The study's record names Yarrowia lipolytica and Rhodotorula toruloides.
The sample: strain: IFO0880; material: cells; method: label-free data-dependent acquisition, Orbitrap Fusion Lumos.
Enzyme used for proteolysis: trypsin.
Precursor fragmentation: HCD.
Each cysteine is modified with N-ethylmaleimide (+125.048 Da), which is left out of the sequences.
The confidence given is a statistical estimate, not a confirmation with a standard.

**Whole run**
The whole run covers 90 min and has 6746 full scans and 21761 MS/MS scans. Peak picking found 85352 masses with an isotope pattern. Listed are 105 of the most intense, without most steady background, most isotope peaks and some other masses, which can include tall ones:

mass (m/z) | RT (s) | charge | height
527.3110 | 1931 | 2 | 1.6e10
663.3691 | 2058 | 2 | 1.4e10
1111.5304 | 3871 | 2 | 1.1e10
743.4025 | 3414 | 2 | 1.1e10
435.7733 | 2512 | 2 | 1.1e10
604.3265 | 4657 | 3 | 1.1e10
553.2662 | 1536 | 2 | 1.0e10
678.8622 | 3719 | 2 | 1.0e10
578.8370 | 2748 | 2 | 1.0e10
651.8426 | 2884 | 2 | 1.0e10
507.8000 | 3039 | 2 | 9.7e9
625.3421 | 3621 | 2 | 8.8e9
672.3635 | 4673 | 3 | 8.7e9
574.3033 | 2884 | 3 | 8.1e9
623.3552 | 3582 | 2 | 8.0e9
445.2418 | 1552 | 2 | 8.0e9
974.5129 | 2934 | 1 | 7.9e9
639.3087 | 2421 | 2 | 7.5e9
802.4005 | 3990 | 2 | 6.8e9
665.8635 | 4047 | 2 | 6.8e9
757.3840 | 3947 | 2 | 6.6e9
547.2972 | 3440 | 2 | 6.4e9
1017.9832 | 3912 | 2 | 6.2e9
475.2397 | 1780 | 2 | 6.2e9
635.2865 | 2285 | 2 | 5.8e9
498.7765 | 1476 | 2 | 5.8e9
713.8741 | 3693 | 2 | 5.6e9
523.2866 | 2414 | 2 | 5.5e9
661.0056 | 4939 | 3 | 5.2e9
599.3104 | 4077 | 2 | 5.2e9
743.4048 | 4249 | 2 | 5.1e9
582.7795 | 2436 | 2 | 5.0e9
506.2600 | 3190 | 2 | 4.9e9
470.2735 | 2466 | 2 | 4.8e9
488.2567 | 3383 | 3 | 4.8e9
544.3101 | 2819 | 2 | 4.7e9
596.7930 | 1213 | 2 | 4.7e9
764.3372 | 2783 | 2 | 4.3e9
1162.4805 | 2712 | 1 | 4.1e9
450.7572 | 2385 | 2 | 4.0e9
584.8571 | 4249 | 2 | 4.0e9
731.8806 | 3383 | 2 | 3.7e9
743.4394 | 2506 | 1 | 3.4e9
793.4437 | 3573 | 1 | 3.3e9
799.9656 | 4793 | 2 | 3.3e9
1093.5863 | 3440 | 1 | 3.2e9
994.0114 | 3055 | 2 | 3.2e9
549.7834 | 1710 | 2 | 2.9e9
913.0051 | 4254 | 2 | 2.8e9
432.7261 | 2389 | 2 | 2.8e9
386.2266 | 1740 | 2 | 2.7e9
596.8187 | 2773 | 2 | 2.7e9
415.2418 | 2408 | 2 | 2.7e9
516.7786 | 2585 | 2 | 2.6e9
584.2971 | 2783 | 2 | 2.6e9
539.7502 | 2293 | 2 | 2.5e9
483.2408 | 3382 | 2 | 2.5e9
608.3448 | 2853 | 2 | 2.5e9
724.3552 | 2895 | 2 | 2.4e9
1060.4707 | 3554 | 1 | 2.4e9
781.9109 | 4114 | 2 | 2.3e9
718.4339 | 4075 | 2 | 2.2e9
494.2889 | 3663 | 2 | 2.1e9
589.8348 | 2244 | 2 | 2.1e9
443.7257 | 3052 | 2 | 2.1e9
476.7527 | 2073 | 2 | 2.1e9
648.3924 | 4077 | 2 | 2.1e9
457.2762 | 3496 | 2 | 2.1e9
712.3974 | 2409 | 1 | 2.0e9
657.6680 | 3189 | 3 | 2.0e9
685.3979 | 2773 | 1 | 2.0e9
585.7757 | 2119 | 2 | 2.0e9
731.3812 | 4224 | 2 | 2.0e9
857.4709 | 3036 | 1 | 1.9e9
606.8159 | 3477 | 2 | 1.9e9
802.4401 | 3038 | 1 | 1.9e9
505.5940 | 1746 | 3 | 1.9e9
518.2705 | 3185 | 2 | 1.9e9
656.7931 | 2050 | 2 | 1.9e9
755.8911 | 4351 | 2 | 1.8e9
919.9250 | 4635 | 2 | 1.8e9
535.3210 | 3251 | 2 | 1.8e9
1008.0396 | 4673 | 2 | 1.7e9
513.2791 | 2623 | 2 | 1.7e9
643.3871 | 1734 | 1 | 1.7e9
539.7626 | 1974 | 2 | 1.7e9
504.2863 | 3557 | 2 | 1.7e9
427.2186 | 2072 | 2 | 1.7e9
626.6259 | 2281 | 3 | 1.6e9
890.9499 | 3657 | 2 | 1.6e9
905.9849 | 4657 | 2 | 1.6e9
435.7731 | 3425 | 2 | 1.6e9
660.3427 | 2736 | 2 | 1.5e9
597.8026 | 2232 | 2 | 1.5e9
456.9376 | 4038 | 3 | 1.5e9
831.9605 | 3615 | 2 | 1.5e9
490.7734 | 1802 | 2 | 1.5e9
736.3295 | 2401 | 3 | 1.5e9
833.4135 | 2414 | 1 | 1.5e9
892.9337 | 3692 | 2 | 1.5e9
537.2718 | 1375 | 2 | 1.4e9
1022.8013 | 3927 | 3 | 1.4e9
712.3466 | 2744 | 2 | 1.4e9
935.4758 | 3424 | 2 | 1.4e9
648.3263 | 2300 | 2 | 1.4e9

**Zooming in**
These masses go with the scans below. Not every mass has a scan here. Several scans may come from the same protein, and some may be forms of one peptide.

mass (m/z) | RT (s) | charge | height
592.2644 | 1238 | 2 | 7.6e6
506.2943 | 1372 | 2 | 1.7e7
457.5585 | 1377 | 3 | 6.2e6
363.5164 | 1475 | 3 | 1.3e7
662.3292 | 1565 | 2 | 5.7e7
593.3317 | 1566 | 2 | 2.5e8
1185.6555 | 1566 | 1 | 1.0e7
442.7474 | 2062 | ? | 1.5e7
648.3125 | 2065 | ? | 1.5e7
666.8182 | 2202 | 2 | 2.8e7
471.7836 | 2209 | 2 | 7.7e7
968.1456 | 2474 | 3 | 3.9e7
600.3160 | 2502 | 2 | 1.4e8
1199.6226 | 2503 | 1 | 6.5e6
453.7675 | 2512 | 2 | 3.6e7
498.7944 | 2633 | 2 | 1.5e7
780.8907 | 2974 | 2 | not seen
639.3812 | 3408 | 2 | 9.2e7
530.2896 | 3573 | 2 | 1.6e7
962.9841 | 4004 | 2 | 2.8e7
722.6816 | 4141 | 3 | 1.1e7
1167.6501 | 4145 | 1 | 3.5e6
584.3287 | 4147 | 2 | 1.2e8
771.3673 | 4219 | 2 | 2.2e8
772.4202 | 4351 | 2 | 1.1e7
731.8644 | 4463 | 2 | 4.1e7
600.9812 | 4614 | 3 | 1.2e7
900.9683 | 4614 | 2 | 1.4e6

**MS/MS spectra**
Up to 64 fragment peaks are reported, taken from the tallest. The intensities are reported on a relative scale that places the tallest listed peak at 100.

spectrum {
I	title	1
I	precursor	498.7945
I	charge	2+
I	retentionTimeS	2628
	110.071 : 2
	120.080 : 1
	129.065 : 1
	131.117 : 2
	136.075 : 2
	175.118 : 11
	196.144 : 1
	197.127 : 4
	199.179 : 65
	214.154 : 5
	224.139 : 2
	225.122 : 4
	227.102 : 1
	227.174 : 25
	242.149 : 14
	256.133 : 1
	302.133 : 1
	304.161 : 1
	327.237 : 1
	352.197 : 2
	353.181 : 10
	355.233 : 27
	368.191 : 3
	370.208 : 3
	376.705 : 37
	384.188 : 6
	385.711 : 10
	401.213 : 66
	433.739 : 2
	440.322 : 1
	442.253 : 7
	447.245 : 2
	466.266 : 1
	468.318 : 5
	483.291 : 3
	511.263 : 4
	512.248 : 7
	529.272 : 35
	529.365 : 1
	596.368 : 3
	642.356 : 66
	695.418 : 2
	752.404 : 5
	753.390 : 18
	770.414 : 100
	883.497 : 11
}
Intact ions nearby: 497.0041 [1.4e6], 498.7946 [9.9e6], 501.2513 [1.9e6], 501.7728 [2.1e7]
Matched peaks: 175.118 [y1+ +R]; 304.161 [y2+ +E]; 401.213 [y3+ +P]; 529.272 [y4+ +Q]; 642.356 [y5+ +L]; 770.414 [y6+ +Q]; 385.711 [y6++]; 883.497 [y7+ +L]; 442.253 [y7++]; 227.174 [b2+ +LL]; 355.233 [b3+ +Q]; 468.318 [b4+ +L]; 384.188 [y3-NH3+]; 511.263 [y4-H2O+]; 512.248 [y4-NH3+]; 256.133 [y4-H2O++]; 752.404 [y6-H2O+]; 753.390 [y6-NH3+]; 376.705 [y6-H2O++]; 433.739 [y7-NH3++]; 199.179 [a2+]; 327.237 [a3+]; 440.322 [a4+]; 214.154 [int. LQ-CO]; 227.102 [int. PE]; 242.149 [int. LQ]; 370.208 [int. QLQ]; 483.291 [int. LQLQ]
Top hit: LLQLQPER
Estimated probability: 99%
Could also be: nothing close
Protein: Pre-mRNA-splicing factor 38 (FGENESH: predicted gene_1.685, A0A0K3C596)

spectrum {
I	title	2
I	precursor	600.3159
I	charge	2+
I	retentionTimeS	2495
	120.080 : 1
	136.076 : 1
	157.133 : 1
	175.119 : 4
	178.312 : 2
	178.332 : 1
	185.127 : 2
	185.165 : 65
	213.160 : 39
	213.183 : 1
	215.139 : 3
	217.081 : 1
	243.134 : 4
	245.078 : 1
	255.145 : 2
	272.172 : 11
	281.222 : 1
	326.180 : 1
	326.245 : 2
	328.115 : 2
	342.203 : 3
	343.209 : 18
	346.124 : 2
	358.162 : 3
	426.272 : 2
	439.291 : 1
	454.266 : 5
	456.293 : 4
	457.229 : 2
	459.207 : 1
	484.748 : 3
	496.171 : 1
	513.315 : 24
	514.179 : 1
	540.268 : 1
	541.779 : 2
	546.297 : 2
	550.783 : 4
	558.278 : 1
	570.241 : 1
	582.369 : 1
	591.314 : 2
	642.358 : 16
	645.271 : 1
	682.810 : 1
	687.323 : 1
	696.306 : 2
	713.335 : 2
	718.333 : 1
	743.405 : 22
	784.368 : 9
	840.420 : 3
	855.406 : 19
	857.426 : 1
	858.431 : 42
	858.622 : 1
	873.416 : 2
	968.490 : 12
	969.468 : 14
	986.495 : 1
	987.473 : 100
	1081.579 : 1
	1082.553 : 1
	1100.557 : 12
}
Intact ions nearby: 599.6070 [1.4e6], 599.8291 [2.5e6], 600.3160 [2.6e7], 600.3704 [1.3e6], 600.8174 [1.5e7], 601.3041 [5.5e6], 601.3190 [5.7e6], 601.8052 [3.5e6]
Matched peaks: 175.119 [y1+ +R]; 272.172 [y2+ +P]; 343.209 [y3+ +A]; 456.293 [y4+ +L]; 513.315 [y5+ +G]; 642.358 [y6+ +E]; 743.405 [y7+ +T]; 858.431 [y8+ +D]; 987.473 [y9+ +E]; 1100.557 [y10+ +L]; 550.783 [y10++]; 213.160 [b2+ +VL]; 342.203 [b3+ +E]; 457.229 [b4+ +D]; 558.278 [b5+ +T]; 687.323 [b6+ +E]; 857.426 [b8+ +GL]; 255.145 [y2-NH3+]; 326.180 [y3-NH3+]; 840.420 [y8-H2O+]; 969.468 [y9-H2O+]; 1082.553 [y10-H2O+]; 541.779 [y10-H2O++]; 540.268 [b5-H2O+]; 185.165 [a2+]; 591.314 [prec-H2O++]; 157.133 [int. LA-CO]; 185.127 [int. LA]; 215.139 [int. LE-CO]; 217.081 [int. DT]; 243.134 [int. LE]; 245.078 [int. ED]; 328.115 [int. EDT-H2O]; 346.124 [int. EDT]; 358.162 [int. LED]; 459.207 [int. LEDT]
Top hit: VLEDTEGLAPR
Estimated probability: 99%
Could also be: nothing close
Protein: Pre-mRNA-splicing factor 38 (FGENESH: predicted gene_1.685, A0A0K3C596)

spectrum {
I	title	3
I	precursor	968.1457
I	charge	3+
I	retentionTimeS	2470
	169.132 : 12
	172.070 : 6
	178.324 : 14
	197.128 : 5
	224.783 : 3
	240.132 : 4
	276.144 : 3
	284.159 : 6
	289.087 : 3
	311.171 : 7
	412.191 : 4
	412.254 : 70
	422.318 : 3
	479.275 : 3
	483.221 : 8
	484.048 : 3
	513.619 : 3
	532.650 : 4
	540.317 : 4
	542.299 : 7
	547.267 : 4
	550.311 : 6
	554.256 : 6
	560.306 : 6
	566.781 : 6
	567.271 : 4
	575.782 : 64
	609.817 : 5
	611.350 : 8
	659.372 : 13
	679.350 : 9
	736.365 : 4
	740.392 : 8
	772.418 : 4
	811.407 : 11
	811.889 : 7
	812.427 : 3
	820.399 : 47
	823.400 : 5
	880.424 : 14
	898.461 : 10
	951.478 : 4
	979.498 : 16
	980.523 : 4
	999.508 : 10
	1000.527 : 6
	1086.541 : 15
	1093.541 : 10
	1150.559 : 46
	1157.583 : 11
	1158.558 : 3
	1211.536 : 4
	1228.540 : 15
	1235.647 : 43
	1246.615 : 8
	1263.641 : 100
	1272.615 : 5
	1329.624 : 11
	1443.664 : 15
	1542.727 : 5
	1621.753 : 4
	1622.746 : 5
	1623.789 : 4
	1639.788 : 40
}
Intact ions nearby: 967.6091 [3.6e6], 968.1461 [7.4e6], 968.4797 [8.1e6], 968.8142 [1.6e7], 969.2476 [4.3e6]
Matched peaks: 412.254 [y4+]; 540.317 [y5+ +Q]; 611.350 [y6+ +A]; 740.392 [y7+ +E]; 898.461 [y9+ +SA]; 999.508 [y10+ +T]; 1086.541 [y11+ +S]; 1157.583 [y12+ +A]; 1272.615 [y13+ +D]; 1329.624 [y14+ +G]; 1443.664 [y15+ +N]; 1542.727 [y16+ +V]; 1639.788 [y17+ +P]; 820.399 [y17++]; 479.275 [b5+]; 550.311 [b6+ +A]; 679.350 [b7+ +E]; 736.365 [b8+ +G]; 823.400 [b9+ +S]; 880.424 [b10+ +G]; 979.498 [b11+ +V]; 1093.541 [b12+ +N]; 547.267 [b12++]; 1150.559 [b13+ +G]; 575.782 [b13++]; 1263.641 [b14+ +I]; 1622.746 [y17-NH3+]; 811.889 [y17-NH3++]; 566.781 [b13-H2O++]; 567.271 [b13-NH3++]; 1246.615 [b14-NH3+]; 1235.647 [a14+]; 169.132 [int. PV-CO]; 172.070 [int. NG]; 197.128 [int. PV]; 240.132 [int. PAA]; 311.171 [int. PVN]; 483.221 [int. PVNGD]; 554.256 [int. PVNGDA]
Top hit: RGPPAAEGSGVNGIPVNGDASTSAEAQPPAK
Estimated probability: 99%
Could also be: nothing close
Protein: KRR1 small subunit processome component (FGENESH: predicted gene_1.542, A0A0K3CC05)

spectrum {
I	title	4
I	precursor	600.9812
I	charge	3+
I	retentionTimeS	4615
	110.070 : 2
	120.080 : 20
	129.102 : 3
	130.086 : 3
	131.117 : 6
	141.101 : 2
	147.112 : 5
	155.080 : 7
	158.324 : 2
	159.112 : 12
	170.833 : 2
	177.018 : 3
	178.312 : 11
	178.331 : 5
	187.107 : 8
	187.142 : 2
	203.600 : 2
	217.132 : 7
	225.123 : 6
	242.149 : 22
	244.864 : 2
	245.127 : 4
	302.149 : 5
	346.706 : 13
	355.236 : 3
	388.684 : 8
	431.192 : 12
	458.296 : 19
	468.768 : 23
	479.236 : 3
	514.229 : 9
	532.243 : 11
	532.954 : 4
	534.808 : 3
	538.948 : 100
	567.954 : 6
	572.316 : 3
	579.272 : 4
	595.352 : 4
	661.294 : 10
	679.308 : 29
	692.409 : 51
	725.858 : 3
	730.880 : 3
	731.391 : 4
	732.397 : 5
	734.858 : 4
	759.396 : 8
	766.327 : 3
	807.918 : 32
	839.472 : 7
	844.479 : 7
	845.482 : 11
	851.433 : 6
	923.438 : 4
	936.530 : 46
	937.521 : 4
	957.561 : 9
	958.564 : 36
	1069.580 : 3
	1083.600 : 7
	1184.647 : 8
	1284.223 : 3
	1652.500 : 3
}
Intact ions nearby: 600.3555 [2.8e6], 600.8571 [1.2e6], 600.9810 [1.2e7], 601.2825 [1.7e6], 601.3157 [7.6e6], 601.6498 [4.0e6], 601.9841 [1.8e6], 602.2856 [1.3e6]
Matched peaks: 147.112 [y1+ +K]; 458.296 [y4+ +PTL]; 595.352 [y5+ +H]; 692.409 [y6+ +P]; 346.706 [y6++]; 839.472 [y7+ +F]; 936.530 [y8+ +P]; 468.768 [y8++]; 1083.600 [y9+ +F]; 1184.647 [y10+ +T]; 730.880 [y12++ +FE]; 759.396 [y13++ +G]; 807.918 [y14++ +P]; 538.948 [y14+++]; 851.433 [y15++ +S]; 567.954 [y15+++]; 187.107 [b2+ +VS]; 129.102 [y1-H2O+]; 130.086 [y1-NH3+]; 159.112 [a2+]; 155.080 [int. PG]; 217.132 [int. FP-CO]; 245.127 [int. FP]; 302.149 [int. PGF]; 431.192 [int. PGFE]; 479.236 [int. PFPH]; 532.243 [int. PGFET]; 679.308 [int. PGFETF]; 110.070 [H immonium]; 120.080 [F immonium]
Top hit: VSPGFETFPFPHPTLK
Estimated probability: 99%
Could also be: nothing close
Protein: Putative Flocculin (FGENESH: predicted gene_18.54, A0A0K3CS30)

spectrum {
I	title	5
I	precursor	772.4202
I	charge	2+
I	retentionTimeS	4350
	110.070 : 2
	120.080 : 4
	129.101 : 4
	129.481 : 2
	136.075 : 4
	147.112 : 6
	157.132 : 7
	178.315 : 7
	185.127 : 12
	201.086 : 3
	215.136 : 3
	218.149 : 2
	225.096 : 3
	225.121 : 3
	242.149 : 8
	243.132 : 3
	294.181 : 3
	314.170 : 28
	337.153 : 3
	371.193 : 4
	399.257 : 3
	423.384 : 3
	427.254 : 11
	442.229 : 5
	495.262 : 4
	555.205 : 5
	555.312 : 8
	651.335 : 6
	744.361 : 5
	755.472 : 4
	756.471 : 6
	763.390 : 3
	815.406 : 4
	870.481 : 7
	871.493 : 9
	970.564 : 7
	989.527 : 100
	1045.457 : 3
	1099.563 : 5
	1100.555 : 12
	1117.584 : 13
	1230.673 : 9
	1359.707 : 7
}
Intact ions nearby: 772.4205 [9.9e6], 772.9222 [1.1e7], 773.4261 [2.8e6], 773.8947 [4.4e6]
Matched peaks: 147.112 [y1+ +K]; 651.335 [y5+]; 989.527 [y8+ +PQI]; 495.262 [y8++]; 1117.584 [y9+ +Q]; 1230.673 [y10+ +L]; 1359.707 [y11+ +E]; 185.127 [b2+ +LA]; 314.170 [b3+ +E]; 427.254 [b4+ +L]; 555.312 [b5+ +Q]; 129.101 [y1-H2O+]; 1099.563 [y9-H2O+]; 1100.555 [y9-NH3+]; 763.390 [b7-NH3+]; 157.132 [a2+]; 399.257 [a4+]; 201.086 [int. AE]; 225.121 [int. EL-H2O]; 242.149 [int. LQ]; 243.132 [int. EL]; 371.193 [int. ELQ]; 442.229 [int. AELQ]; 120.080 [F immonium]
Top hit: LAELQPQIEEFVK
Estimated probability: 99%
Could also be: nothing close
Protein: methionine--tRNA ligase (FGENESH: predicted gene_3.344, A0A0K3CBL9)

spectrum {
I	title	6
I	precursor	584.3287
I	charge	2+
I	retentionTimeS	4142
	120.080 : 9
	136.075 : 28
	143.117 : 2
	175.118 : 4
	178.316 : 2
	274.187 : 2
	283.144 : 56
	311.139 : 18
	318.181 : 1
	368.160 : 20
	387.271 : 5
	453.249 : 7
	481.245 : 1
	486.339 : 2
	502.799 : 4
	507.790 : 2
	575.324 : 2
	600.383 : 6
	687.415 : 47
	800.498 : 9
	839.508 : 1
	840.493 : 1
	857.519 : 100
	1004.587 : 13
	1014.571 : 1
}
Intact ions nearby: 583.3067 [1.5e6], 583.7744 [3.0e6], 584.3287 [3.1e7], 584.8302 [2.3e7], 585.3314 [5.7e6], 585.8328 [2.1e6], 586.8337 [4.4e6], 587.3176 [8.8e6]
Matched peaks: 175.118 [y1+ +R]; 274.187 [y2+ +V]; 387.271 [y3+ +I]; 486.339 [y4+ +V]; 600.383 [y5+ +N]; 687.415 [y6+ +S]; 800.498 [y7+ +I]; 857.519 [y8+ +G]; 1004.587 [y9+ +F]; 502.799 [y9++]; 311.139 [b2+ +YF]; 368.160 [b3+ +G]; 481.245 [b4+ +I]; 839.508 [y8-H2O+]; 840.493 [y8-NH3+]; 283.144 [a2+]; 453.249 [a4+]; 575.324 [prec-H2O++]; 318.181 [int. FGI]; 120.080 [F immonium]; 136.075 [Y immonium]
Top hit: YFGISNVIVR
Estimated probability: 99%
Could also be: nothing close
Protein: Peptide hydrolase (FGENESH: predicted gene_2.477, A0A0K3C9W7)

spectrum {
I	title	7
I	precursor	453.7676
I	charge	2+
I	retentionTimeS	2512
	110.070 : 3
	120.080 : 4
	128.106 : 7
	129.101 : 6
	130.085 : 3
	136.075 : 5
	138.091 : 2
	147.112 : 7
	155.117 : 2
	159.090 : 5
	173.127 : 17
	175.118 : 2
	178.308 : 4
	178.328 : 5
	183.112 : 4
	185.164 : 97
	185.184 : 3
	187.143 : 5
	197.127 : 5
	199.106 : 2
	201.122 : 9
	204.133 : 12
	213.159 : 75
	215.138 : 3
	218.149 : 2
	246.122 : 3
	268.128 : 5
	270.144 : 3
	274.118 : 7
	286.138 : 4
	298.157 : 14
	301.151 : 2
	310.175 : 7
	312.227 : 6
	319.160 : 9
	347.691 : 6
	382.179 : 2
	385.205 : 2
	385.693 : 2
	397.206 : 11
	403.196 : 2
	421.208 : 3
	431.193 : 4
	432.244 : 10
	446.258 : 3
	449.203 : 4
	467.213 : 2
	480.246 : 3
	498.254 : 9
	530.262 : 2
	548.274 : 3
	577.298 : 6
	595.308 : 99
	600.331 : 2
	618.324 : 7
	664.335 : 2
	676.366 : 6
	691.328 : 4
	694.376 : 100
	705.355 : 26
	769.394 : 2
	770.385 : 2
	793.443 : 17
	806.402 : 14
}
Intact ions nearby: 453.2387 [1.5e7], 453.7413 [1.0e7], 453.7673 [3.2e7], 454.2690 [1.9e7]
Matched peaks: 147.112 [y1+ +K]; 310.175 [y2+ +Y]; 397.206 [y3+ +S]; 498.254 [y4+ +T]; 595.308 [y5+ +P]; 298.157 [y5++]; 694.376 [y6+ +V]; 347.691 [y6++]; 793.443 [y7+ +V]; 213.159 [b2+ +LV]; 312.227 [b3+ +V]; 129.101 [y1-H2O+]; 130.085 [y1-NH3+]; 480.246 [y4-H2O+]; 577.298 [y5-H2O+]; 676.366 [y6-H2O+]; 185.164 [a2+]; 197.127 [int. VP]; 199.106 [int. PT]; 268.128 [int. PTS-H2O]; 286.138 [int. PTS]; 385.205 [int. VPTS]; 449.203 [int. PTSY]; 136.075 [Y immonium]
Top hit: LVVPTSYK
Estimated probability: 99%
Could also be: nothing close
Protein: Histone acetyltransferase (FGENESH: predicted gene_7.475, A0A0K3CET3)

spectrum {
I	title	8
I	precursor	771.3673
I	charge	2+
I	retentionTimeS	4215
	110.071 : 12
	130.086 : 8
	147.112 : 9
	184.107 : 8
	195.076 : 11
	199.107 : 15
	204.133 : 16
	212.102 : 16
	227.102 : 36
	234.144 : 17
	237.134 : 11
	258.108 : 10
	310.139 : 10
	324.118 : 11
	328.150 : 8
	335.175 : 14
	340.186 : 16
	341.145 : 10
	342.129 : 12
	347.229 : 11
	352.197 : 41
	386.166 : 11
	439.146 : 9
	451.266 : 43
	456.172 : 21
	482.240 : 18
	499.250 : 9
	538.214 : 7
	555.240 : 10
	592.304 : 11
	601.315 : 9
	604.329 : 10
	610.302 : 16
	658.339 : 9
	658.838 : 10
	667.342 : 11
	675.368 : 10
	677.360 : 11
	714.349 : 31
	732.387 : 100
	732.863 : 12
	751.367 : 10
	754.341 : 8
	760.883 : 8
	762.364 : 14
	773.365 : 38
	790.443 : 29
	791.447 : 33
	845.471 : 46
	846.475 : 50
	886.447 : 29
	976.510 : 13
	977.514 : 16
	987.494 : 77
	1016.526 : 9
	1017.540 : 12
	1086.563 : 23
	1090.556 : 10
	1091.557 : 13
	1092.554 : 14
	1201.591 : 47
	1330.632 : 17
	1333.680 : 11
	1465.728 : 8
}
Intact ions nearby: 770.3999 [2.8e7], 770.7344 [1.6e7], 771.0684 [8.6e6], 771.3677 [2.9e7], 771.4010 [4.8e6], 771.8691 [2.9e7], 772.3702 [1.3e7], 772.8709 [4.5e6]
Matched peaks: 147.112 [y1+ +K]; 204.133 [y2+ +G]; 335.175 [y3+ +M]; 482.240 [y4+ +F]; 610.302 [y5+ +Q]; 773.365 [y6+ +Y]; 886.447 [y7+ +L]; 987.494 [y8+ +T]; 1086.563 [y9+ +V]; 1201.591 [y10+ +D]; 1330.632 [y11+ +E]; 714.349 [y12++ +P]; 212.102 [b2+ +NP]; 341.145 [b3+ +E]; 456.172 [b4+ +D]; 555.240 [b5+ +V]; 130.086 [y1-NH3+]; 195.076 [b2-NH3+]; 324.118 [b3-NH3+]; 439.146 [b4-NH3+]; 538.214 [b5-NH3+]; 751.367 [b7-H2O+]; 184.107 [a2+]; 762.364 [prec-H2O++]; 199.107 [int. PE-CO]; 227.102 [int. PE]; 342.129 [int. PED]
Top hit: NPEDVTLYQFMGK
Estimated probability: 99%
Could also be: nothing close
Protein: methionine--tRNA ligase (FGENESH: predicted gene_3.344, A0A0K3CBL9)

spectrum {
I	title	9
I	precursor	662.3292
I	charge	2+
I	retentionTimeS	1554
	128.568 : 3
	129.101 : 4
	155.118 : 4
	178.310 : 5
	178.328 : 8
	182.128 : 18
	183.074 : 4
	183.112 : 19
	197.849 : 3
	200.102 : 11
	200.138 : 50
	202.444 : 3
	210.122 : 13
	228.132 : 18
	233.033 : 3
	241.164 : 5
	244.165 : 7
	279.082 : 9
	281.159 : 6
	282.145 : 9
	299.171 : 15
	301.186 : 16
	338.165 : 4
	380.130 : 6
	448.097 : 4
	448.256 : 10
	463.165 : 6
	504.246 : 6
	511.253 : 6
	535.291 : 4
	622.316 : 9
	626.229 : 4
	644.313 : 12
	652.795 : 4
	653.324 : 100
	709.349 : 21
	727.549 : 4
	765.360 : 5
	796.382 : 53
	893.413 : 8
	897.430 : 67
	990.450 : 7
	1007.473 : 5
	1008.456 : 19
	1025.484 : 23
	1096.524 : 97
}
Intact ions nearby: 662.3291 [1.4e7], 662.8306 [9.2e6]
Matched peaks: 244.165 [y2+ +PK]; 301.186 [y3+ +G]; 448.256 [y4+ +F]; 535.291 [y5+ +S]; 622.316 [y6+ +S]; 709.349 [y7+ +S]; 796.382 [y8+ +S]; 897.430 [y9+ +T]; 1025.484 [y10+ +Q]; 1096.524 [y11+ +A]; 228.132 [b2+ +QV]; 299.171 [b3+ +A]; 129.101 [y1-H2O+]; 1007.473 [y10-H2O+]; 1008.456 [y10-NH3+]; 504.246 [y10-H2O++]; 210.122 [b2-H2O+]; 281.159 [b3-H2O+]; 282.145 [b3-NH3+]; 511.253 [b5-NH3+]; 200.138 [a2+]; 653.324 [prec-H2O++]; 200.102 [int. AQ]
Top hit: QVAQTSSSSFGPK
Estimated probability: 99%
Could also be: nothing close
Protein: Amino acid transporter (AAT19DRAFT_10823, A0A2S9ZY29)

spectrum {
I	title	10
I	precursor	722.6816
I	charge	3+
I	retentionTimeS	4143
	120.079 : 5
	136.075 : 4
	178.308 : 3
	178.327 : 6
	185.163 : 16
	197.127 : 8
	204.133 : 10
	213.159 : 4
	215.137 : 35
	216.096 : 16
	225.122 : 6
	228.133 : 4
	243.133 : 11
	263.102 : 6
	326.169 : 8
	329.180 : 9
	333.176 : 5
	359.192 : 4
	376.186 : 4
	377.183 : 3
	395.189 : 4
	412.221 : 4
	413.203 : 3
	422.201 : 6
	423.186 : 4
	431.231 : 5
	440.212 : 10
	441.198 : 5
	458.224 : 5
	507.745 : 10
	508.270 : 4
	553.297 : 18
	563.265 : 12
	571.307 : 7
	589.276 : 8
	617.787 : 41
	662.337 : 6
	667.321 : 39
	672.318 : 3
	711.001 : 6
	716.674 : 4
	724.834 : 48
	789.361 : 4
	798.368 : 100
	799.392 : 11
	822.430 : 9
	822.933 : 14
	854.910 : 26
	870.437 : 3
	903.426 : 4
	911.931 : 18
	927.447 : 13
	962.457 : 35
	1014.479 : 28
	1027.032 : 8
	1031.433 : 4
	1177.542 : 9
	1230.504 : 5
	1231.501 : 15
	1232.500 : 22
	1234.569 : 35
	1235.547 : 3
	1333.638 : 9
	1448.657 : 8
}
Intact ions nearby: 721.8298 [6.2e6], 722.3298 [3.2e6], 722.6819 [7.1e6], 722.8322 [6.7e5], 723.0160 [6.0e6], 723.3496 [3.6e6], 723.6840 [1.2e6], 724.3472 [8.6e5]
Matched peaks: 204.133 [y2+ +GK]; 333.176 [y3+ +E]; 563.265 [y5+ +TE]; 662.337 [y6+ +V]; 799.392 [y7+ +H]; 870.437 [y8+ +A]; 927.447 [y9+ +G]; 1014.479 [y10+ +S]; 507.745 [y10++]; 1177.542 [y11+ +Y]; 589.276 [y11++]; 1234.569 [y12+ +G]; 617.787 [y12++]; 1333.638 [y13+ +V]; 667.321 [y13++]; 1448.657 [y14+ +D]; 724.834 [y14++]; 798.368 [y15++ +F]; 854.910 [y16++ +L]; 911.931 [y17++ +N]; 962.457 [y18++ +T]; 243.133 [b2+ +EL]; 458.224 [b4+ +TN]; 571.307 [b5+ +L]; 789.361 [y15-H2O++]; 903.426 [y17-NH3++]; 225.122 [b2-H2O+]; 326.169 [b3-H2O+]; 440.212 [b4-H2O+]; 441.198 [b4-NH3+]; 553.297 [b5-H2O+]; 215.137 [a2+]; 716.674 [prec-H2O+++]; 216.096 [int. TN]; 228.133 [int. NL]; 263.102 [int. FD]; 329.180 [int. LTN]; 376.186 [int. LFD]; 120.079 [F immonium]; 136.075 [Y immonium]
Top hit: ELTNLFDVGYSGAHVTEEGK
Estimated probability: 99%
Could also be: nothing close
Protein: Phosphatidate cytidylyltransferase (FGENESH: predicted gene_3.119, A0A0K3CAZ9)

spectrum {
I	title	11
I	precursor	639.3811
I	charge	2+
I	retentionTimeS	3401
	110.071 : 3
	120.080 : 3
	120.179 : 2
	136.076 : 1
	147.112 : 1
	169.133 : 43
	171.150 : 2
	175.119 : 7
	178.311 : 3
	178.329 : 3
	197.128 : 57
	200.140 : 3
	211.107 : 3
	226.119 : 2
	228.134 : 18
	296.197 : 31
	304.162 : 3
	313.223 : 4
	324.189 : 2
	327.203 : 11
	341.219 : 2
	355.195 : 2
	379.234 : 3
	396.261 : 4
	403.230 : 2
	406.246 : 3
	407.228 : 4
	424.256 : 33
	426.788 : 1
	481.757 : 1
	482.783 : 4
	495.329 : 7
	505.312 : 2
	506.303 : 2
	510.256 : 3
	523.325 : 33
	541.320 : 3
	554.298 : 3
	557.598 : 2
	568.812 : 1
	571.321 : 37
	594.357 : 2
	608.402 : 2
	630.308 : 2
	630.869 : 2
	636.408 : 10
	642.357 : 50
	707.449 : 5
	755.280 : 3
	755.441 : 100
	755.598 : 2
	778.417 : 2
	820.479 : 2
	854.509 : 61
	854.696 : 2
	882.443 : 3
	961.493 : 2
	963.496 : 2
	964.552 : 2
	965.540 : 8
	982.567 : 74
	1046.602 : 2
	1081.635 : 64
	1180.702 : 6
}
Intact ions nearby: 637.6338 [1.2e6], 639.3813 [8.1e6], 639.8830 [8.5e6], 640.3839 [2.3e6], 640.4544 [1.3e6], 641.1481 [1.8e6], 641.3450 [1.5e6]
Matched peaks: 175.119 [y1+ +R]; 304.162 [y2+ +E]; 403.230 [y3+ +V]; 571.321 [y5+ +PA]; 642.357 [y6+ +A]; 755.441 [y7+ +I]; 854.509 [y8+ +V]; 982.567 [y9+ +Q]; 1081.635 [y10+ +V]; 541.320 [y10++]; 1180.702 [y11+ +V]; 197.128 [b2+ +PV]; 296.197 [b3+ +V]; 424.256 [b4+ +Q]; 523.325 [b5+ +V]; 636.408 [b6+ +I]; 707.449 [b7+ +A]; 554.298 [y5-NH3+]; 964.552 [y9-H2O+]; 965.540 [y9-NH3+]; 482.783 [y9-H2O++]; 406.246 [b4-H2O+]; 407.228 [b4-NH3+]; 505.312 [b5-H2O+]; 169.133 [a2+]; 396.261 [a4+]; 495.329 [a5+]; 630.869 [prec-NH3++]; 200.140 [int. VQ-CO]; 228.134 [int. VQ]; 327.203 [int. VVQ]; 341.219 [int. QVI]
Top hit: PVVQVIAPAVER
Estimated probability: 99%
Could also be: nothing close
Protein: Phosphatidate cytidylyltransferase (FGENESH: predicted gene_3.119, A0A0K3CAZ9)

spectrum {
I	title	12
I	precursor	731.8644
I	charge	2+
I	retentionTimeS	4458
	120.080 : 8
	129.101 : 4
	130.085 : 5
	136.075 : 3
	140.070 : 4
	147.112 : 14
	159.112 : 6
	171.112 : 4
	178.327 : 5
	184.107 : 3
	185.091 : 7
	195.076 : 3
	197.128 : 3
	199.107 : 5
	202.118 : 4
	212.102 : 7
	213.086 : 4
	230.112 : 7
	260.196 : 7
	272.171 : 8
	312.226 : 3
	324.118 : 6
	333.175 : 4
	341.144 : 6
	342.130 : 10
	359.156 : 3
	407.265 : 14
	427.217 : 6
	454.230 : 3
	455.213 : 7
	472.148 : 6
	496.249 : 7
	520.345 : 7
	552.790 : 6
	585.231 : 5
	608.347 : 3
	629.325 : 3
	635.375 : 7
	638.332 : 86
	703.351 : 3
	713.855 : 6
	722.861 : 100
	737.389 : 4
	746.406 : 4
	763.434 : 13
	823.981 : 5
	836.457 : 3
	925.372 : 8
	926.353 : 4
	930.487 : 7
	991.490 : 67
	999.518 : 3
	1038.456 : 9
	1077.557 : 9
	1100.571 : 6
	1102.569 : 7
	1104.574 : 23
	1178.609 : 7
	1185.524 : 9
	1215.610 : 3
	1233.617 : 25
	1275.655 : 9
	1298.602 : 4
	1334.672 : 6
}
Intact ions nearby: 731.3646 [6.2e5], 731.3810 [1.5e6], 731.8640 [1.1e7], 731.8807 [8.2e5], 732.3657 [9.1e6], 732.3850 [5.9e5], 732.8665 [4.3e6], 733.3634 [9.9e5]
Matched peaks: 147.112 [y1+ +K]; 260.196 [y2+ +L]; 407.265 [y3+ +F]; 520.345 [y4+ +I]; 635.375 [y5+ +D]; 763.434 [y6+ +Q]; 991.490 [y7+ +C]; 496.249 [y7++]; 1104.574 [y8+ +I]; 552.790 [y8++]; 1233.617 [y9+ +E]; 1334.672 [y10+ +T]; 230.112 [b2+ +QT]; 359.156 [b3+ +E]; 129.101 [y1-H2O+]; 130.085 [y1-NH3+]; 746.406 [y6-NH3+]; 1215.610 [y9-H2O+]; 212.102 [b2-H2O+]; 213.086 [b2-NH3+]; 341.144 [b3-H2O+]; 342.130 [b3-NH3+]; 454.230 [b4-H2O+]; 455.213 [b4-NH3+]; 925.372 [b7-H2O+]; 926.353 [b7-NH3+]; 1038.456 [b8-H2O+]; 1185.524 [b9-H2O+]; 1298.602 [b10-H2O+]; 202.118 [a2+]; 722.861 [prec-H2O++]; 472.148 [int. CQD]; 585.231 [int. ICQD]; 120.080 [F immonium]
Top hit: QTEICQDIFLK
Estimated probability: 99%
Could also be: nothing close
Protein: methionine--tRNA ligase (FGENESH: predicted gene_3.344, A0A0K3CBL9)

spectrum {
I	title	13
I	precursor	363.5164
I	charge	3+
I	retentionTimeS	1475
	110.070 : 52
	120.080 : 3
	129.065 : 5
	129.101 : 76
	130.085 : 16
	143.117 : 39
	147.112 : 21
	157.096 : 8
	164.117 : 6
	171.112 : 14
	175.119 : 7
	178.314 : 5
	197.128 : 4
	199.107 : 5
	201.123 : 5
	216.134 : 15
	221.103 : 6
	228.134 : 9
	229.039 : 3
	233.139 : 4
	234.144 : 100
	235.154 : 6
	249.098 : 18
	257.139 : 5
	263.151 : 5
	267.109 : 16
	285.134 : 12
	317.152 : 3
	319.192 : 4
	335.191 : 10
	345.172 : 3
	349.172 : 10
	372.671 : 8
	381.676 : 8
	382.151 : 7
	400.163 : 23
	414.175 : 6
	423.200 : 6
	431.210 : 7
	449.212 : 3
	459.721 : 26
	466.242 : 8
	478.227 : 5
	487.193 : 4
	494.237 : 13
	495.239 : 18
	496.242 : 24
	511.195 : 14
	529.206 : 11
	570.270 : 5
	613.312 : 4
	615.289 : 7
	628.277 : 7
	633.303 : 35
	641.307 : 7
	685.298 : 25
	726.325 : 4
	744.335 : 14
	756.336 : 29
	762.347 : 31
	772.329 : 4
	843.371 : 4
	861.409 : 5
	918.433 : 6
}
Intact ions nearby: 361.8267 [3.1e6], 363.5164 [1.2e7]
Matched peaks: 147.112 [y1+ +K]; 234.144 [y2+ +S]; 349.172 [y3+ +D]; 496.242 [y4+ +F]; 633.303 [y5+ +H]; 317.152 [y5++]; 762.347 [y6+ +E]; 381.676 [y6++]; 861.409 [y7+ +V]; 431.210 [y7++]; 918.433 [y8+ +G]; 459.721 [y8++]; 495.239 [y9++ +A]; 171.112 [b2+ +VA]; 228.134 [b3+ +G]; 129.101 [y1-H2O+]; 130.085 [y1-NH3+]; 216.134 [y2-H2O+]; 478.227 [y4-H2O+]; 615.289 [y5-H2O+]; 744.335 [y6-H2O+]; 372.671 [y6-H2O++]; 143.117 [a2+]; 129.065 [int. AG]; 157.096 [int. GV]; 249.098 [int. EH-H2O]; 257.139 [int. HF-CO]; 267.109 [int. EH]; 285.134 [int. HF]; 400.163 [int. HFD]; 414.175 [int. EHF]; 423.200 [int. GVEH]; 487.193 [int. HFDS]; 529.206 [int. EHFD]; 110.070 [H immonium]; 120.080 [F immonium]
Top hit: VAGVEHFDSK
Estimated probability: 99%
Could also be: nothing close
Protein: BY PROTMAP: gi|472581969|gb|EMS19677.1| NmrA family transcriptional regulator [Rhodosporidium toruloides NP11] gi|647395016|emb|CDR36252.1| RHTO0S01e17568g1_1 [Rhodosporidium toruloides] (FGENESH: predicted gene_1.798, A0A0K3C8J1)

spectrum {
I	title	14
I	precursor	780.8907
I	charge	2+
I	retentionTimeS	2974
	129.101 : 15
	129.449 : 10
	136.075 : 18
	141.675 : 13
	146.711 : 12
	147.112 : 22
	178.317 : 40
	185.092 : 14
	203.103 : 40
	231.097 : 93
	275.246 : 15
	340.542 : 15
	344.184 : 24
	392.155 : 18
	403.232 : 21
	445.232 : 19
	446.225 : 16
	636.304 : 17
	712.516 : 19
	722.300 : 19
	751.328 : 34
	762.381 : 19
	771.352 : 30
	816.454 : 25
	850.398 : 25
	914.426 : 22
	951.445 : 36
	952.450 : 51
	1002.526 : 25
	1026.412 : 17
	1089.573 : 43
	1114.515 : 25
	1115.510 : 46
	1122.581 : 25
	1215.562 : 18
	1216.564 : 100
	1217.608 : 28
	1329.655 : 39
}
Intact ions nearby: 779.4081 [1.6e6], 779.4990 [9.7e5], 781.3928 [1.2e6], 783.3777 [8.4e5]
Matched peaks: 147.112 [y1+ +K]; 403.232 [y5+]; 816.454 [y9+]; 1002.526 [y10+ +W]; 1089.573 [y11+ +S]; 1217.608 [y13+ +GA]; 1215.562 [b14+]; 129.101 [y1-H2O+]
Top hit: SAGGAGASWSQVVGGAAK
Estimated probability: 90%
Could also be: nothing close
Protein: Uncharacterized protein (AAT19DRAFT_9682, A0A2T0A2X9)

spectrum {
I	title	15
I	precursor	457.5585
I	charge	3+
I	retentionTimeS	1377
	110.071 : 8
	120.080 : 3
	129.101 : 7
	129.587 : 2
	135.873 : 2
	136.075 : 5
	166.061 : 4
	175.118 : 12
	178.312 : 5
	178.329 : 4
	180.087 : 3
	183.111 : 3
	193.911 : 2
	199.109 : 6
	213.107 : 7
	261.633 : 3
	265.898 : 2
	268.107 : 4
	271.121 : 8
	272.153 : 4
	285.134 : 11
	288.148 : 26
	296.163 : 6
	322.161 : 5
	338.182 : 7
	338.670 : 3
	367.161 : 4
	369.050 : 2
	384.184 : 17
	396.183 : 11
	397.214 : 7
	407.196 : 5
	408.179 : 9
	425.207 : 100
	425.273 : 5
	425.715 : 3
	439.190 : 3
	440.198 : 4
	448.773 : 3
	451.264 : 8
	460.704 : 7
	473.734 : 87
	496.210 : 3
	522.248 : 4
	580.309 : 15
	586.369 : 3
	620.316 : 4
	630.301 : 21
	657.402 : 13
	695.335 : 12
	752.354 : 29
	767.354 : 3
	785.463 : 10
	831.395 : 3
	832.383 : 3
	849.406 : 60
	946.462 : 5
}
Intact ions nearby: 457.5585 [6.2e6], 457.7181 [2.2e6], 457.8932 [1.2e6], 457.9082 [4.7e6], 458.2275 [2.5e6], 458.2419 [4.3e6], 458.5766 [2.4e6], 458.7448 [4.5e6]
Matched peaks: 175.118 [y1+ +R]; 338.182 [y2+ +Y]; 451.264 [y3+ +I]; 580.309 [y4+ +E]; 695.335 [y5+ +D]; 752.354 [y6+ +G]; 849.406 [y7+ +P]; 946.462 [y8+ +P]; 473.734 [y8++]; 620.316 [y10++ +RH]; 288.148 [b2+ +MR]; 425.207 [b3+ +H]; 213.107 [b3++]; 261.633 [b4++ +P]; 338.670 [b6++ +PG]; 396.183 [b7++ +D]; 460.704 [b8++ +E]; 831.395 [y7-H2O+]; 832.383 [y7-NH3+]; 271.121 [b2-NH3+]; 407.196 [b3-H2O+]; 408.179 [b3-NH3+]; 397.214 [a3+]; 367.161 [int. PPGD]; 110.071 [H immonium]; 136.075 [Y immonium]
Top hit: MRHPPGDEIYR
Estimated probability: 99%
Could also be: nothing close
Protein: Histone acetyltransferase (FGENESH: predicted gene_7.475, A0A0K3CET3)

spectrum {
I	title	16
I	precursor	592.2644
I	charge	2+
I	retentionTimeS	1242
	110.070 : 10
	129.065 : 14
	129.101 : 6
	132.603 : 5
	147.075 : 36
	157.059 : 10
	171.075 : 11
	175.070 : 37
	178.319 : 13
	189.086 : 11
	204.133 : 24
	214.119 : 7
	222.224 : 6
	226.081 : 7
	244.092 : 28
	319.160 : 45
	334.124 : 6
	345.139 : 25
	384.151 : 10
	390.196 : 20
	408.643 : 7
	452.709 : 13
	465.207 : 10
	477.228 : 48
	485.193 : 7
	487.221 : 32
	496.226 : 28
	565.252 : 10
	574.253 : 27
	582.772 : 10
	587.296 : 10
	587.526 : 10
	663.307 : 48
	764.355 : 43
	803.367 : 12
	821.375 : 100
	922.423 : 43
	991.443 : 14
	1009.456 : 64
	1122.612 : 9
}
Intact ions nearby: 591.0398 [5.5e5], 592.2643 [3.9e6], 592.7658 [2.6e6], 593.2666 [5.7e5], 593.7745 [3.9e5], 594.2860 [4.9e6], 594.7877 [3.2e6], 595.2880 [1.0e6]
Matched peaks: 204.133 [y2+ +GK]; 319.160 [y3+ +N(deam)]; 390.196 [y4+ +A]; 477.228 [y5+ +S]; 663.307 [y6+ +W]; 764.355 [y7+ +T]; 821.375 [y8+ +G]; 922.423 [y9+ +T]; 1009.456 [y10+ +S]; 175.070 [b2+ +SS]; 129.101 [y1-H2O+]; 803.367 [y8-H2O+]; 452.709 [y9-H2O++]; 991.443 [y10-H2O+]; 496.226 [y10-H2O++]; 157.059 [b2-H2O+]; 244.092 [b3-H2O+]; 345.139 [b4-H2O+]; 147.075 [a2+]; 171.075 [int. ST-H2O]; 189.086 [int. ST]
Top hit: SSSTGTWSAN(deam)GK
Estimated probability: 99%
Could also be: nothing close
Protein: methionine--tRNA ligase (FGENESH: predicted gene_3.344, A0A0K3CBL9)

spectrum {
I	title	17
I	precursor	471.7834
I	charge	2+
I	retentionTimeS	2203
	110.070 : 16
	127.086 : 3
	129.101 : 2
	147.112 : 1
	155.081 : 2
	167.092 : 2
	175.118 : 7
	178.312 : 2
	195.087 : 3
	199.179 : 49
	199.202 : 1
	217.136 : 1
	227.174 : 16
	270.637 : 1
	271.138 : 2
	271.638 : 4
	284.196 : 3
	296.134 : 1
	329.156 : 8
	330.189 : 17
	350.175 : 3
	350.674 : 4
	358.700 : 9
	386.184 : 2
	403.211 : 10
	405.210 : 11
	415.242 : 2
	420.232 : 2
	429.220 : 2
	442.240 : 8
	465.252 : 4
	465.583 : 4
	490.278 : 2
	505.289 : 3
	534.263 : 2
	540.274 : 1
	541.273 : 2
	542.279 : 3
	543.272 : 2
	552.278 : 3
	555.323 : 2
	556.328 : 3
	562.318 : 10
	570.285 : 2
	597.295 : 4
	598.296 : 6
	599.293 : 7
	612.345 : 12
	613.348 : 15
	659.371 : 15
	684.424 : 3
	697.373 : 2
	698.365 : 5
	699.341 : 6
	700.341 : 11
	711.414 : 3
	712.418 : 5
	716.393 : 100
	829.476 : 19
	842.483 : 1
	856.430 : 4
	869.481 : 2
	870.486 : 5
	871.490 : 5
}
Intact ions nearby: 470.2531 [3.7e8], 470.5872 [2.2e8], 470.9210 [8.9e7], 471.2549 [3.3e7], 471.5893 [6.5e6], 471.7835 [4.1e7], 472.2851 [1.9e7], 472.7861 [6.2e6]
Matched peaks: 147.112 [y1+ +K]; 562.318 [y6+]; 659.371 [y7+ +P]; 330.189 [y7++]; 716.393 [y8+ +G]; 358.700 [y8++]; 829.476 [y9+ +L]; 415.242 [y9++]; 227.174 [b2+ +IL]; 284.196 [b3+ +G]; 129.101 [y1-H2O+]; 199.179 [a2+]; 127.086 [int. GP-CO]; 155.081 [int. GP]
Top hit: ILGPGGSTLK
Estimated probability: 99%
Could also be: nothing close
Protein: KRR1 small subunit processome component (FGENESH: predicted gene_1.542, A0A0K3CC05)
Further peaks fit a co-eluting peptide: RGDILGVTGHPMR, 3+, precursor 470.25. Ions: 175.118 [y1+]; 329.156 [b3+]; 403.211 [y3+]; 442.240 [b4+]; 540.274 [y4+]; 555.323 [b5+]; 597.295 [y5+]; 612.345 [b6+]; 711.414 [b7+]; 869.481 [b9+]

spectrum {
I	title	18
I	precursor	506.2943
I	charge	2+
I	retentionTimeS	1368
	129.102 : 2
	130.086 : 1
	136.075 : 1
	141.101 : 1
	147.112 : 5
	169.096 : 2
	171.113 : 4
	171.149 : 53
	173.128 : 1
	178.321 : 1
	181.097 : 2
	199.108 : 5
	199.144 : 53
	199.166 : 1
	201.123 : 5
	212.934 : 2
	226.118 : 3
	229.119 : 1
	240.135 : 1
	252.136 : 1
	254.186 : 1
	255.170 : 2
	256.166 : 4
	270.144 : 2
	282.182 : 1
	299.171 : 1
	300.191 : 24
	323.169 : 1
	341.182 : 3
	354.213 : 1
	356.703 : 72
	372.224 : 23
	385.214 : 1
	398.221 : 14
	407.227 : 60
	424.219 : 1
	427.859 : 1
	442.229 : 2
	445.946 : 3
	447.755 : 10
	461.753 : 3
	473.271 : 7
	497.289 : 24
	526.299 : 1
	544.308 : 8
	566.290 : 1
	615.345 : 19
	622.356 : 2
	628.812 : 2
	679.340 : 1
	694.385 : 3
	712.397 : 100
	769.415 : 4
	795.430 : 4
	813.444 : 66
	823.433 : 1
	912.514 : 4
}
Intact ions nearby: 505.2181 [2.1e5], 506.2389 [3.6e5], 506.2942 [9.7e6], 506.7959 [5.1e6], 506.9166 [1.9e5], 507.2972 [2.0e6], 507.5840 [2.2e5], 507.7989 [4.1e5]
Matched peaks: 147.112 [y1+ +K]; 372.224 [y3+ +PQ]; 473.271 [y4+ +T]; 544.308 [y5+ +A]; 615.345 [y6+ +A]; 712.397 [y7+ +P]; 356.703 [y7++]; 813.444 [y8+ +T]; 407.227 [y8++]; 912.514 [y9+ +V]; 199.144 [b2+ +VV]; 300.191 [b3+ +T]; 129.102 [y1-H2O+]; 130.086 [y1-NH3+]; 354.213 [y3-H2O+]; 526.299 [y5-H2O+]; 299.171 [y6-H2O++]; 694.385 [y7-H2O+]; 795.430 [y8-H2O+]; 398.221 [y8-H2O++]; 447.755 [y9-H2O++]; 282.182 [b3-H2O+]; 622.356 [b7-H2O+]; 171.149 [a2+]; 497.289 [prec-H2O++]; 141.101 [int. PA-CO]; 169.096 [int. PA]; 171.113 [int. TP-CO]; 173.128 [int. VT-CO]; 181.097 [int. TP-H2O]; 199.108 [int. TP]; 201.123 [int. VT]; 226.118 [int. PQ]; 240.135 [int. PAA]; 252.136 [int. TPA-H2O]; 270.144 [int. TPA]; 341.182 [int. TPAA]; 566.290 [int. PAATPQ]
Top hit: VVTPAATPQK
Estimated probability: 99%
Could also be: nothing close
Protein: TBC1 domain family member 14 (FGENESH: predicted gene_8.147, A0A0K3CMP5)

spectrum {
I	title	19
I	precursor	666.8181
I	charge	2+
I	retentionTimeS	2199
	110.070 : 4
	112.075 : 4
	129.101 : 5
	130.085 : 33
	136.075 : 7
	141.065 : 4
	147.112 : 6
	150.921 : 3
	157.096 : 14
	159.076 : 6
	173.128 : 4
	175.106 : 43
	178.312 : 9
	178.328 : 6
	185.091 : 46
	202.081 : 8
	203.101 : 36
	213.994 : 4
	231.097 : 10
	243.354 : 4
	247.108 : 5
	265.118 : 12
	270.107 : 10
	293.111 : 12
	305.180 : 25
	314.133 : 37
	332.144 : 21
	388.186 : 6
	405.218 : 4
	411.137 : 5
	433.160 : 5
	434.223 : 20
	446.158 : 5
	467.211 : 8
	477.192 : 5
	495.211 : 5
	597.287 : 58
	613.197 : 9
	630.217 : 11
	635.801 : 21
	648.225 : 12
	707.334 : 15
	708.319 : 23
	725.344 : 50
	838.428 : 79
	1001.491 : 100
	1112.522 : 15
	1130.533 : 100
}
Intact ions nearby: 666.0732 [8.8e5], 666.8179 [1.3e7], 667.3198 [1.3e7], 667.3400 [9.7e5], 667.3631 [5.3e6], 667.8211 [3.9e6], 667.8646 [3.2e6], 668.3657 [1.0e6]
Matched peaks: 147.112 [y1+ +K]; 305.180 [y3+ +GT]; 434.223 [y4+ +E]; 597.287 [y5+ +Y]; 725.344 [y6+ +Q]; 838.428 [y7+ +L]; 1001.491 [y8+ +Y]; 1130.533 [y9+ +E]; 203.101 [b2+ +TT]; 332.144 [b3+ +E]; 495.211 [b4+ +Y]; 129.101 [y1-H2O+]; 130.085 [y1-NH3+]; 707.334 [y6-H2O+]; 708.319 [y6-NH3+]; 1112.522 [y9-H2O+]; 185.091 [b2-H2O+]; 314.133 [b3-H2O+]; 477.192 [b4-H2O+]; 175.106 [a2+]; 467.211 [a4+]; 141.065 [int. GT-H2O]; 159.076 [int. GT]; 231.097 [int. TE]; 265.118 [int. EY-CO]; 293.111 [int. EY]; 136.075 [Y immonium]
Top hit: TTEYLQYEGTK
Estimated probability: 99%
Could also be: nothing close
Protein: methionine--tRNA ligase (FGENESH: predicted gene_3.344, A0A0K3CBL9)

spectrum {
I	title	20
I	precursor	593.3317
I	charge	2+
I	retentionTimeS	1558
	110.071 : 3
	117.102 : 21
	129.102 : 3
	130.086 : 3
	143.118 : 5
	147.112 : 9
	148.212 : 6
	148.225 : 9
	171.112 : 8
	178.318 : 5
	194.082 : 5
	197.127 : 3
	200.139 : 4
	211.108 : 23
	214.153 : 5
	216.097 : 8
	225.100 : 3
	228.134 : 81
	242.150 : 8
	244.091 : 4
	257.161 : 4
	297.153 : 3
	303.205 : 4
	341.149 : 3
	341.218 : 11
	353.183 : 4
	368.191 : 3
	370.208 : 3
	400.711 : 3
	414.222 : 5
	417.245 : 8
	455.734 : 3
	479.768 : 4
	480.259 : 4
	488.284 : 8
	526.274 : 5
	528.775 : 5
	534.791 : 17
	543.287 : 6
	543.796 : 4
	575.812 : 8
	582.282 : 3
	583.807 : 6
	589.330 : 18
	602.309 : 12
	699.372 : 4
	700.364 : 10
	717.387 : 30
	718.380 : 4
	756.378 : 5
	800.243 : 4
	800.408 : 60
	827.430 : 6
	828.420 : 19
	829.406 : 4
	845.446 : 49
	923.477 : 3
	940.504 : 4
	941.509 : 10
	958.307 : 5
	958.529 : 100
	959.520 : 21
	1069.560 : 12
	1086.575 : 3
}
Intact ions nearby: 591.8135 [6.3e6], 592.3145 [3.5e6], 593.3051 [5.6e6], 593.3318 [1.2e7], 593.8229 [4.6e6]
Matched peaks: 147.112 [y1+ +K]; 303.205 [y3+ +GV]; 417.245 [y4+ +N]; 488.284 [y5+ +A]; 589.330 [y6+ +T]; 717.387 [y7+ +Q]; 845.446 [y8+ +Q]; 958.529 [y9+ +I]; 479.768 [y9++]; 543.796 [y10++ +Q]; 228.134 [b2+ +VQ]; 341.218 [b3+ +I]; 129.102 [y1-H2O+]; 130.086 [y1-NH3+]; 699.372 [y7-H2O+]; 700.364 [y7-NH3+]; 827.430 [y8-H2O+]; 828.420 [y8-NH3+]; 414.222 [y8-H2O++]; 941.509 [y9-NH3+]; 1069.560 [y10-NH3+]; 534.791 [y10-H2O++]; 211.108 [b2-NH3+]; 200.139 [a2+]; 214.153 [int. QI-CO]; 242.150 [int. QI]; 370.208 [int. QIQ]
Top hit: VQIQQTANGVK
Estimated probability: 99%
Could also be: nothing close
Protein: Phosphatidate cytidylyltransferase (FGENESH: predicted gene_3.119, A0A0K3CAZ9)

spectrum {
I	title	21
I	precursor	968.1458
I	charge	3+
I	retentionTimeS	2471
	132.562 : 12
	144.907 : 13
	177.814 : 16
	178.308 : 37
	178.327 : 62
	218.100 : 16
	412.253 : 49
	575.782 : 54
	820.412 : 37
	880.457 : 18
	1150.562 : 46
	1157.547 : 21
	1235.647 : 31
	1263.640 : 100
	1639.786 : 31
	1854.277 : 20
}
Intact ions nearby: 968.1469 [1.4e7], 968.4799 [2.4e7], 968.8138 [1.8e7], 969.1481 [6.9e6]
The same precursor as scan 3 and at about the same time. Recurring here: that scan's b13+, b13++, b14+, y4+ and y17+.
Matched peaks: 412.253 [y4+]; 1639.786 [y17+]; 1150.562 [b13+]; 575.782 [b13++]; 1263.640 [b14+ +I]; 880.457 [y9-H2O+]; 1235.647 [a14+]
Top hit: RGPPAAEGSGVNGIPVNGDASTSAEAQPPAK
Estimated probability: 60%
Could also be: another sequence or form (40%)
Protein: KRR1 small subunit processome component (FGENESH: predicted gene_1.542, A0A0K3CC05), if the peptide is right

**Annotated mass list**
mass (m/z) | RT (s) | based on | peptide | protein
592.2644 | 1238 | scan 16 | SSSTGTWSAN(deam)GK | methionine--tRNA ligase (A0A0K3CBL9)
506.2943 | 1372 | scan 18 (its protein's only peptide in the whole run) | VVTPAATPQK | TBC1 domain family member 14 (A0A0K3CMP5) (rests on one peptide)
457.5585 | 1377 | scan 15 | MRHPPGDEIYR | Histone acetyltransferase (A0A0K3CET3)
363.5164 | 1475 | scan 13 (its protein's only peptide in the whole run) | VAGVEHFDSK | BY PROTMAP: gi|472581969|gb|EMS19677.1| NmrA family transcriptional regulator [Rhodosporidium toruloides NP11] gi|647395016|emb|CDR36252.1| RHTO0S01e17568g1_1 [Rhodosporidium toruloides] (A0A0K3C8J1) (rests on one peptide)
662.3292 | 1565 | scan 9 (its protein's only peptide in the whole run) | QVAQTSSSSFGPK | Amino acid transporter (A0A2S9ZY29) (rests on one peptide)
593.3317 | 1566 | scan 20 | VQIQQTANGVK | Phosphatidate cytidylyltransferase (A0A0K3CAZ9)
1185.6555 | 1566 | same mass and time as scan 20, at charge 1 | VQIQQTANGVK | Phosphatidate cytidylyltransferase (A0A0K3CAZ9)
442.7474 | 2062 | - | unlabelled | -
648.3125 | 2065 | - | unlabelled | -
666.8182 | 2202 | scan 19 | TTEYLQYEGTK | methionine--tRNA ligase (A0A0K3CBL9)
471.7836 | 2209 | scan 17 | ILGPGGSTLK | KRR1 small subunit processome component (A0A0K3CC05)
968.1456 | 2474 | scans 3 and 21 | RGPPAAEGSGVNGIPVNGDASTSAEAQPPAK | KRR1 small subunit processome component (A0A0K3CC05)
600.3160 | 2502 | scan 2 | VLEDTEGLAPR | Pre-mRNA-splicing factor 38 (A0A0K3C596)
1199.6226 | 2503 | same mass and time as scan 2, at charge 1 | VLEDTEGLAPR | Pre-mRNA-splicing factor 38 (A0A0K3C596)
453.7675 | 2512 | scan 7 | LVVPTSYK | Histone acetyltransferase (A0A0K3CET3)
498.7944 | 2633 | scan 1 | LLQLQPER | Pre-mRNA-splicing factor 38 (A0A0K3C596)
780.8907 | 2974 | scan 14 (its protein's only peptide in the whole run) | SAGGAGASWSQVVGGAAK | Uncharacterized protein (A0A2T0A2X9) (rests on one peptide)
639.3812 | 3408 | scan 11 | PVVQVIAPAVER | Phosphatidate cytidylyltransferase (A0A0K3CAZ9)
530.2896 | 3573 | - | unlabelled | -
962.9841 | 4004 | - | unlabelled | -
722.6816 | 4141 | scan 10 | ELTNLFDVGYSGAHVTEEGK | Phosphatidate cytidylyltransferase (A0A0K3CAZ9)
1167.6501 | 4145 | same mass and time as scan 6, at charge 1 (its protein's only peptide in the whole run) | YFGISNVIVR | Peptide hydrolase (A0A0K3C9W7) (rests on one peptide)
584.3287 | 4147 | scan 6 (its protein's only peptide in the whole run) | YFGISNVIVR | Peptide hydrolase (A0A0K3C9W7) (rests on one peptide)
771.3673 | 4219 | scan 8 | NPEDVTLYQFMGK | methionine--tRNA ligase (A0A0K3CBL9)
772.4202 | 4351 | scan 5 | LAELQPQIEEFVK | methionine--tRNA ligase (A0A0K3CBL9)
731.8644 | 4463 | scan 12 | QTEICQDIFLK | methionine--tRNA ligase (A0A0K3CBL9)
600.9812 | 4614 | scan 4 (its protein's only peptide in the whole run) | VSPGFETFPFPHPTLK | Putative Flocculin (A0A0K3CS30) (rests on one peptide)
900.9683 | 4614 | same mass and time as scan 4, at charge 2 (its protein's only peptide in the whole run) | VSPGFETFPFPHPTLK | Putative Flocculin (A0A0K3CS30) (rests on one peptide)

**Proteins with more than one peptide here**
- Scans 1 and 2: 2 peptides of Pre-mRNA-splicing factor 38 (FGENESH: predicted gene_1.685, A0A0K3C596). These scans cover residues 76-83 and 169-179 of its 599 residues.
- Scans 3 and 17: 2 peptides of KRR1 small subunit processome component (FGENESH: predicted gene_1.542, A0A0K3CC05). These scans cover residues 181-190 and 271-301 of its 394 residues. Scan 21 may belong here too.
- Scans 5, 8, 12, 16 and 19: 5 peptides of methionine--tRNA ligase (FGENESH: predicted gene_3.344, A0A0K3CBL9). These scans cover residues 139-149, 232-244, 246-257, 323-335 and 367-377 of its 710 residues.
- Scans 7 and 15: 2 peptides of Histone acetyltransferase (FGENESH: predicted gene_7.475, A0A0K3CET3). These scans cover residues 623-633 and 1074-1081 of its 1342 residues.
- Scans 10, 11 and 20: 3 peptides of Phosphatidate cytidylyltransferase (FGENESH: predicted gene_3.119, A0A0K3CAZ9). These scans cover residues 100-110, 130-141 and 272-291 of its 644 residues.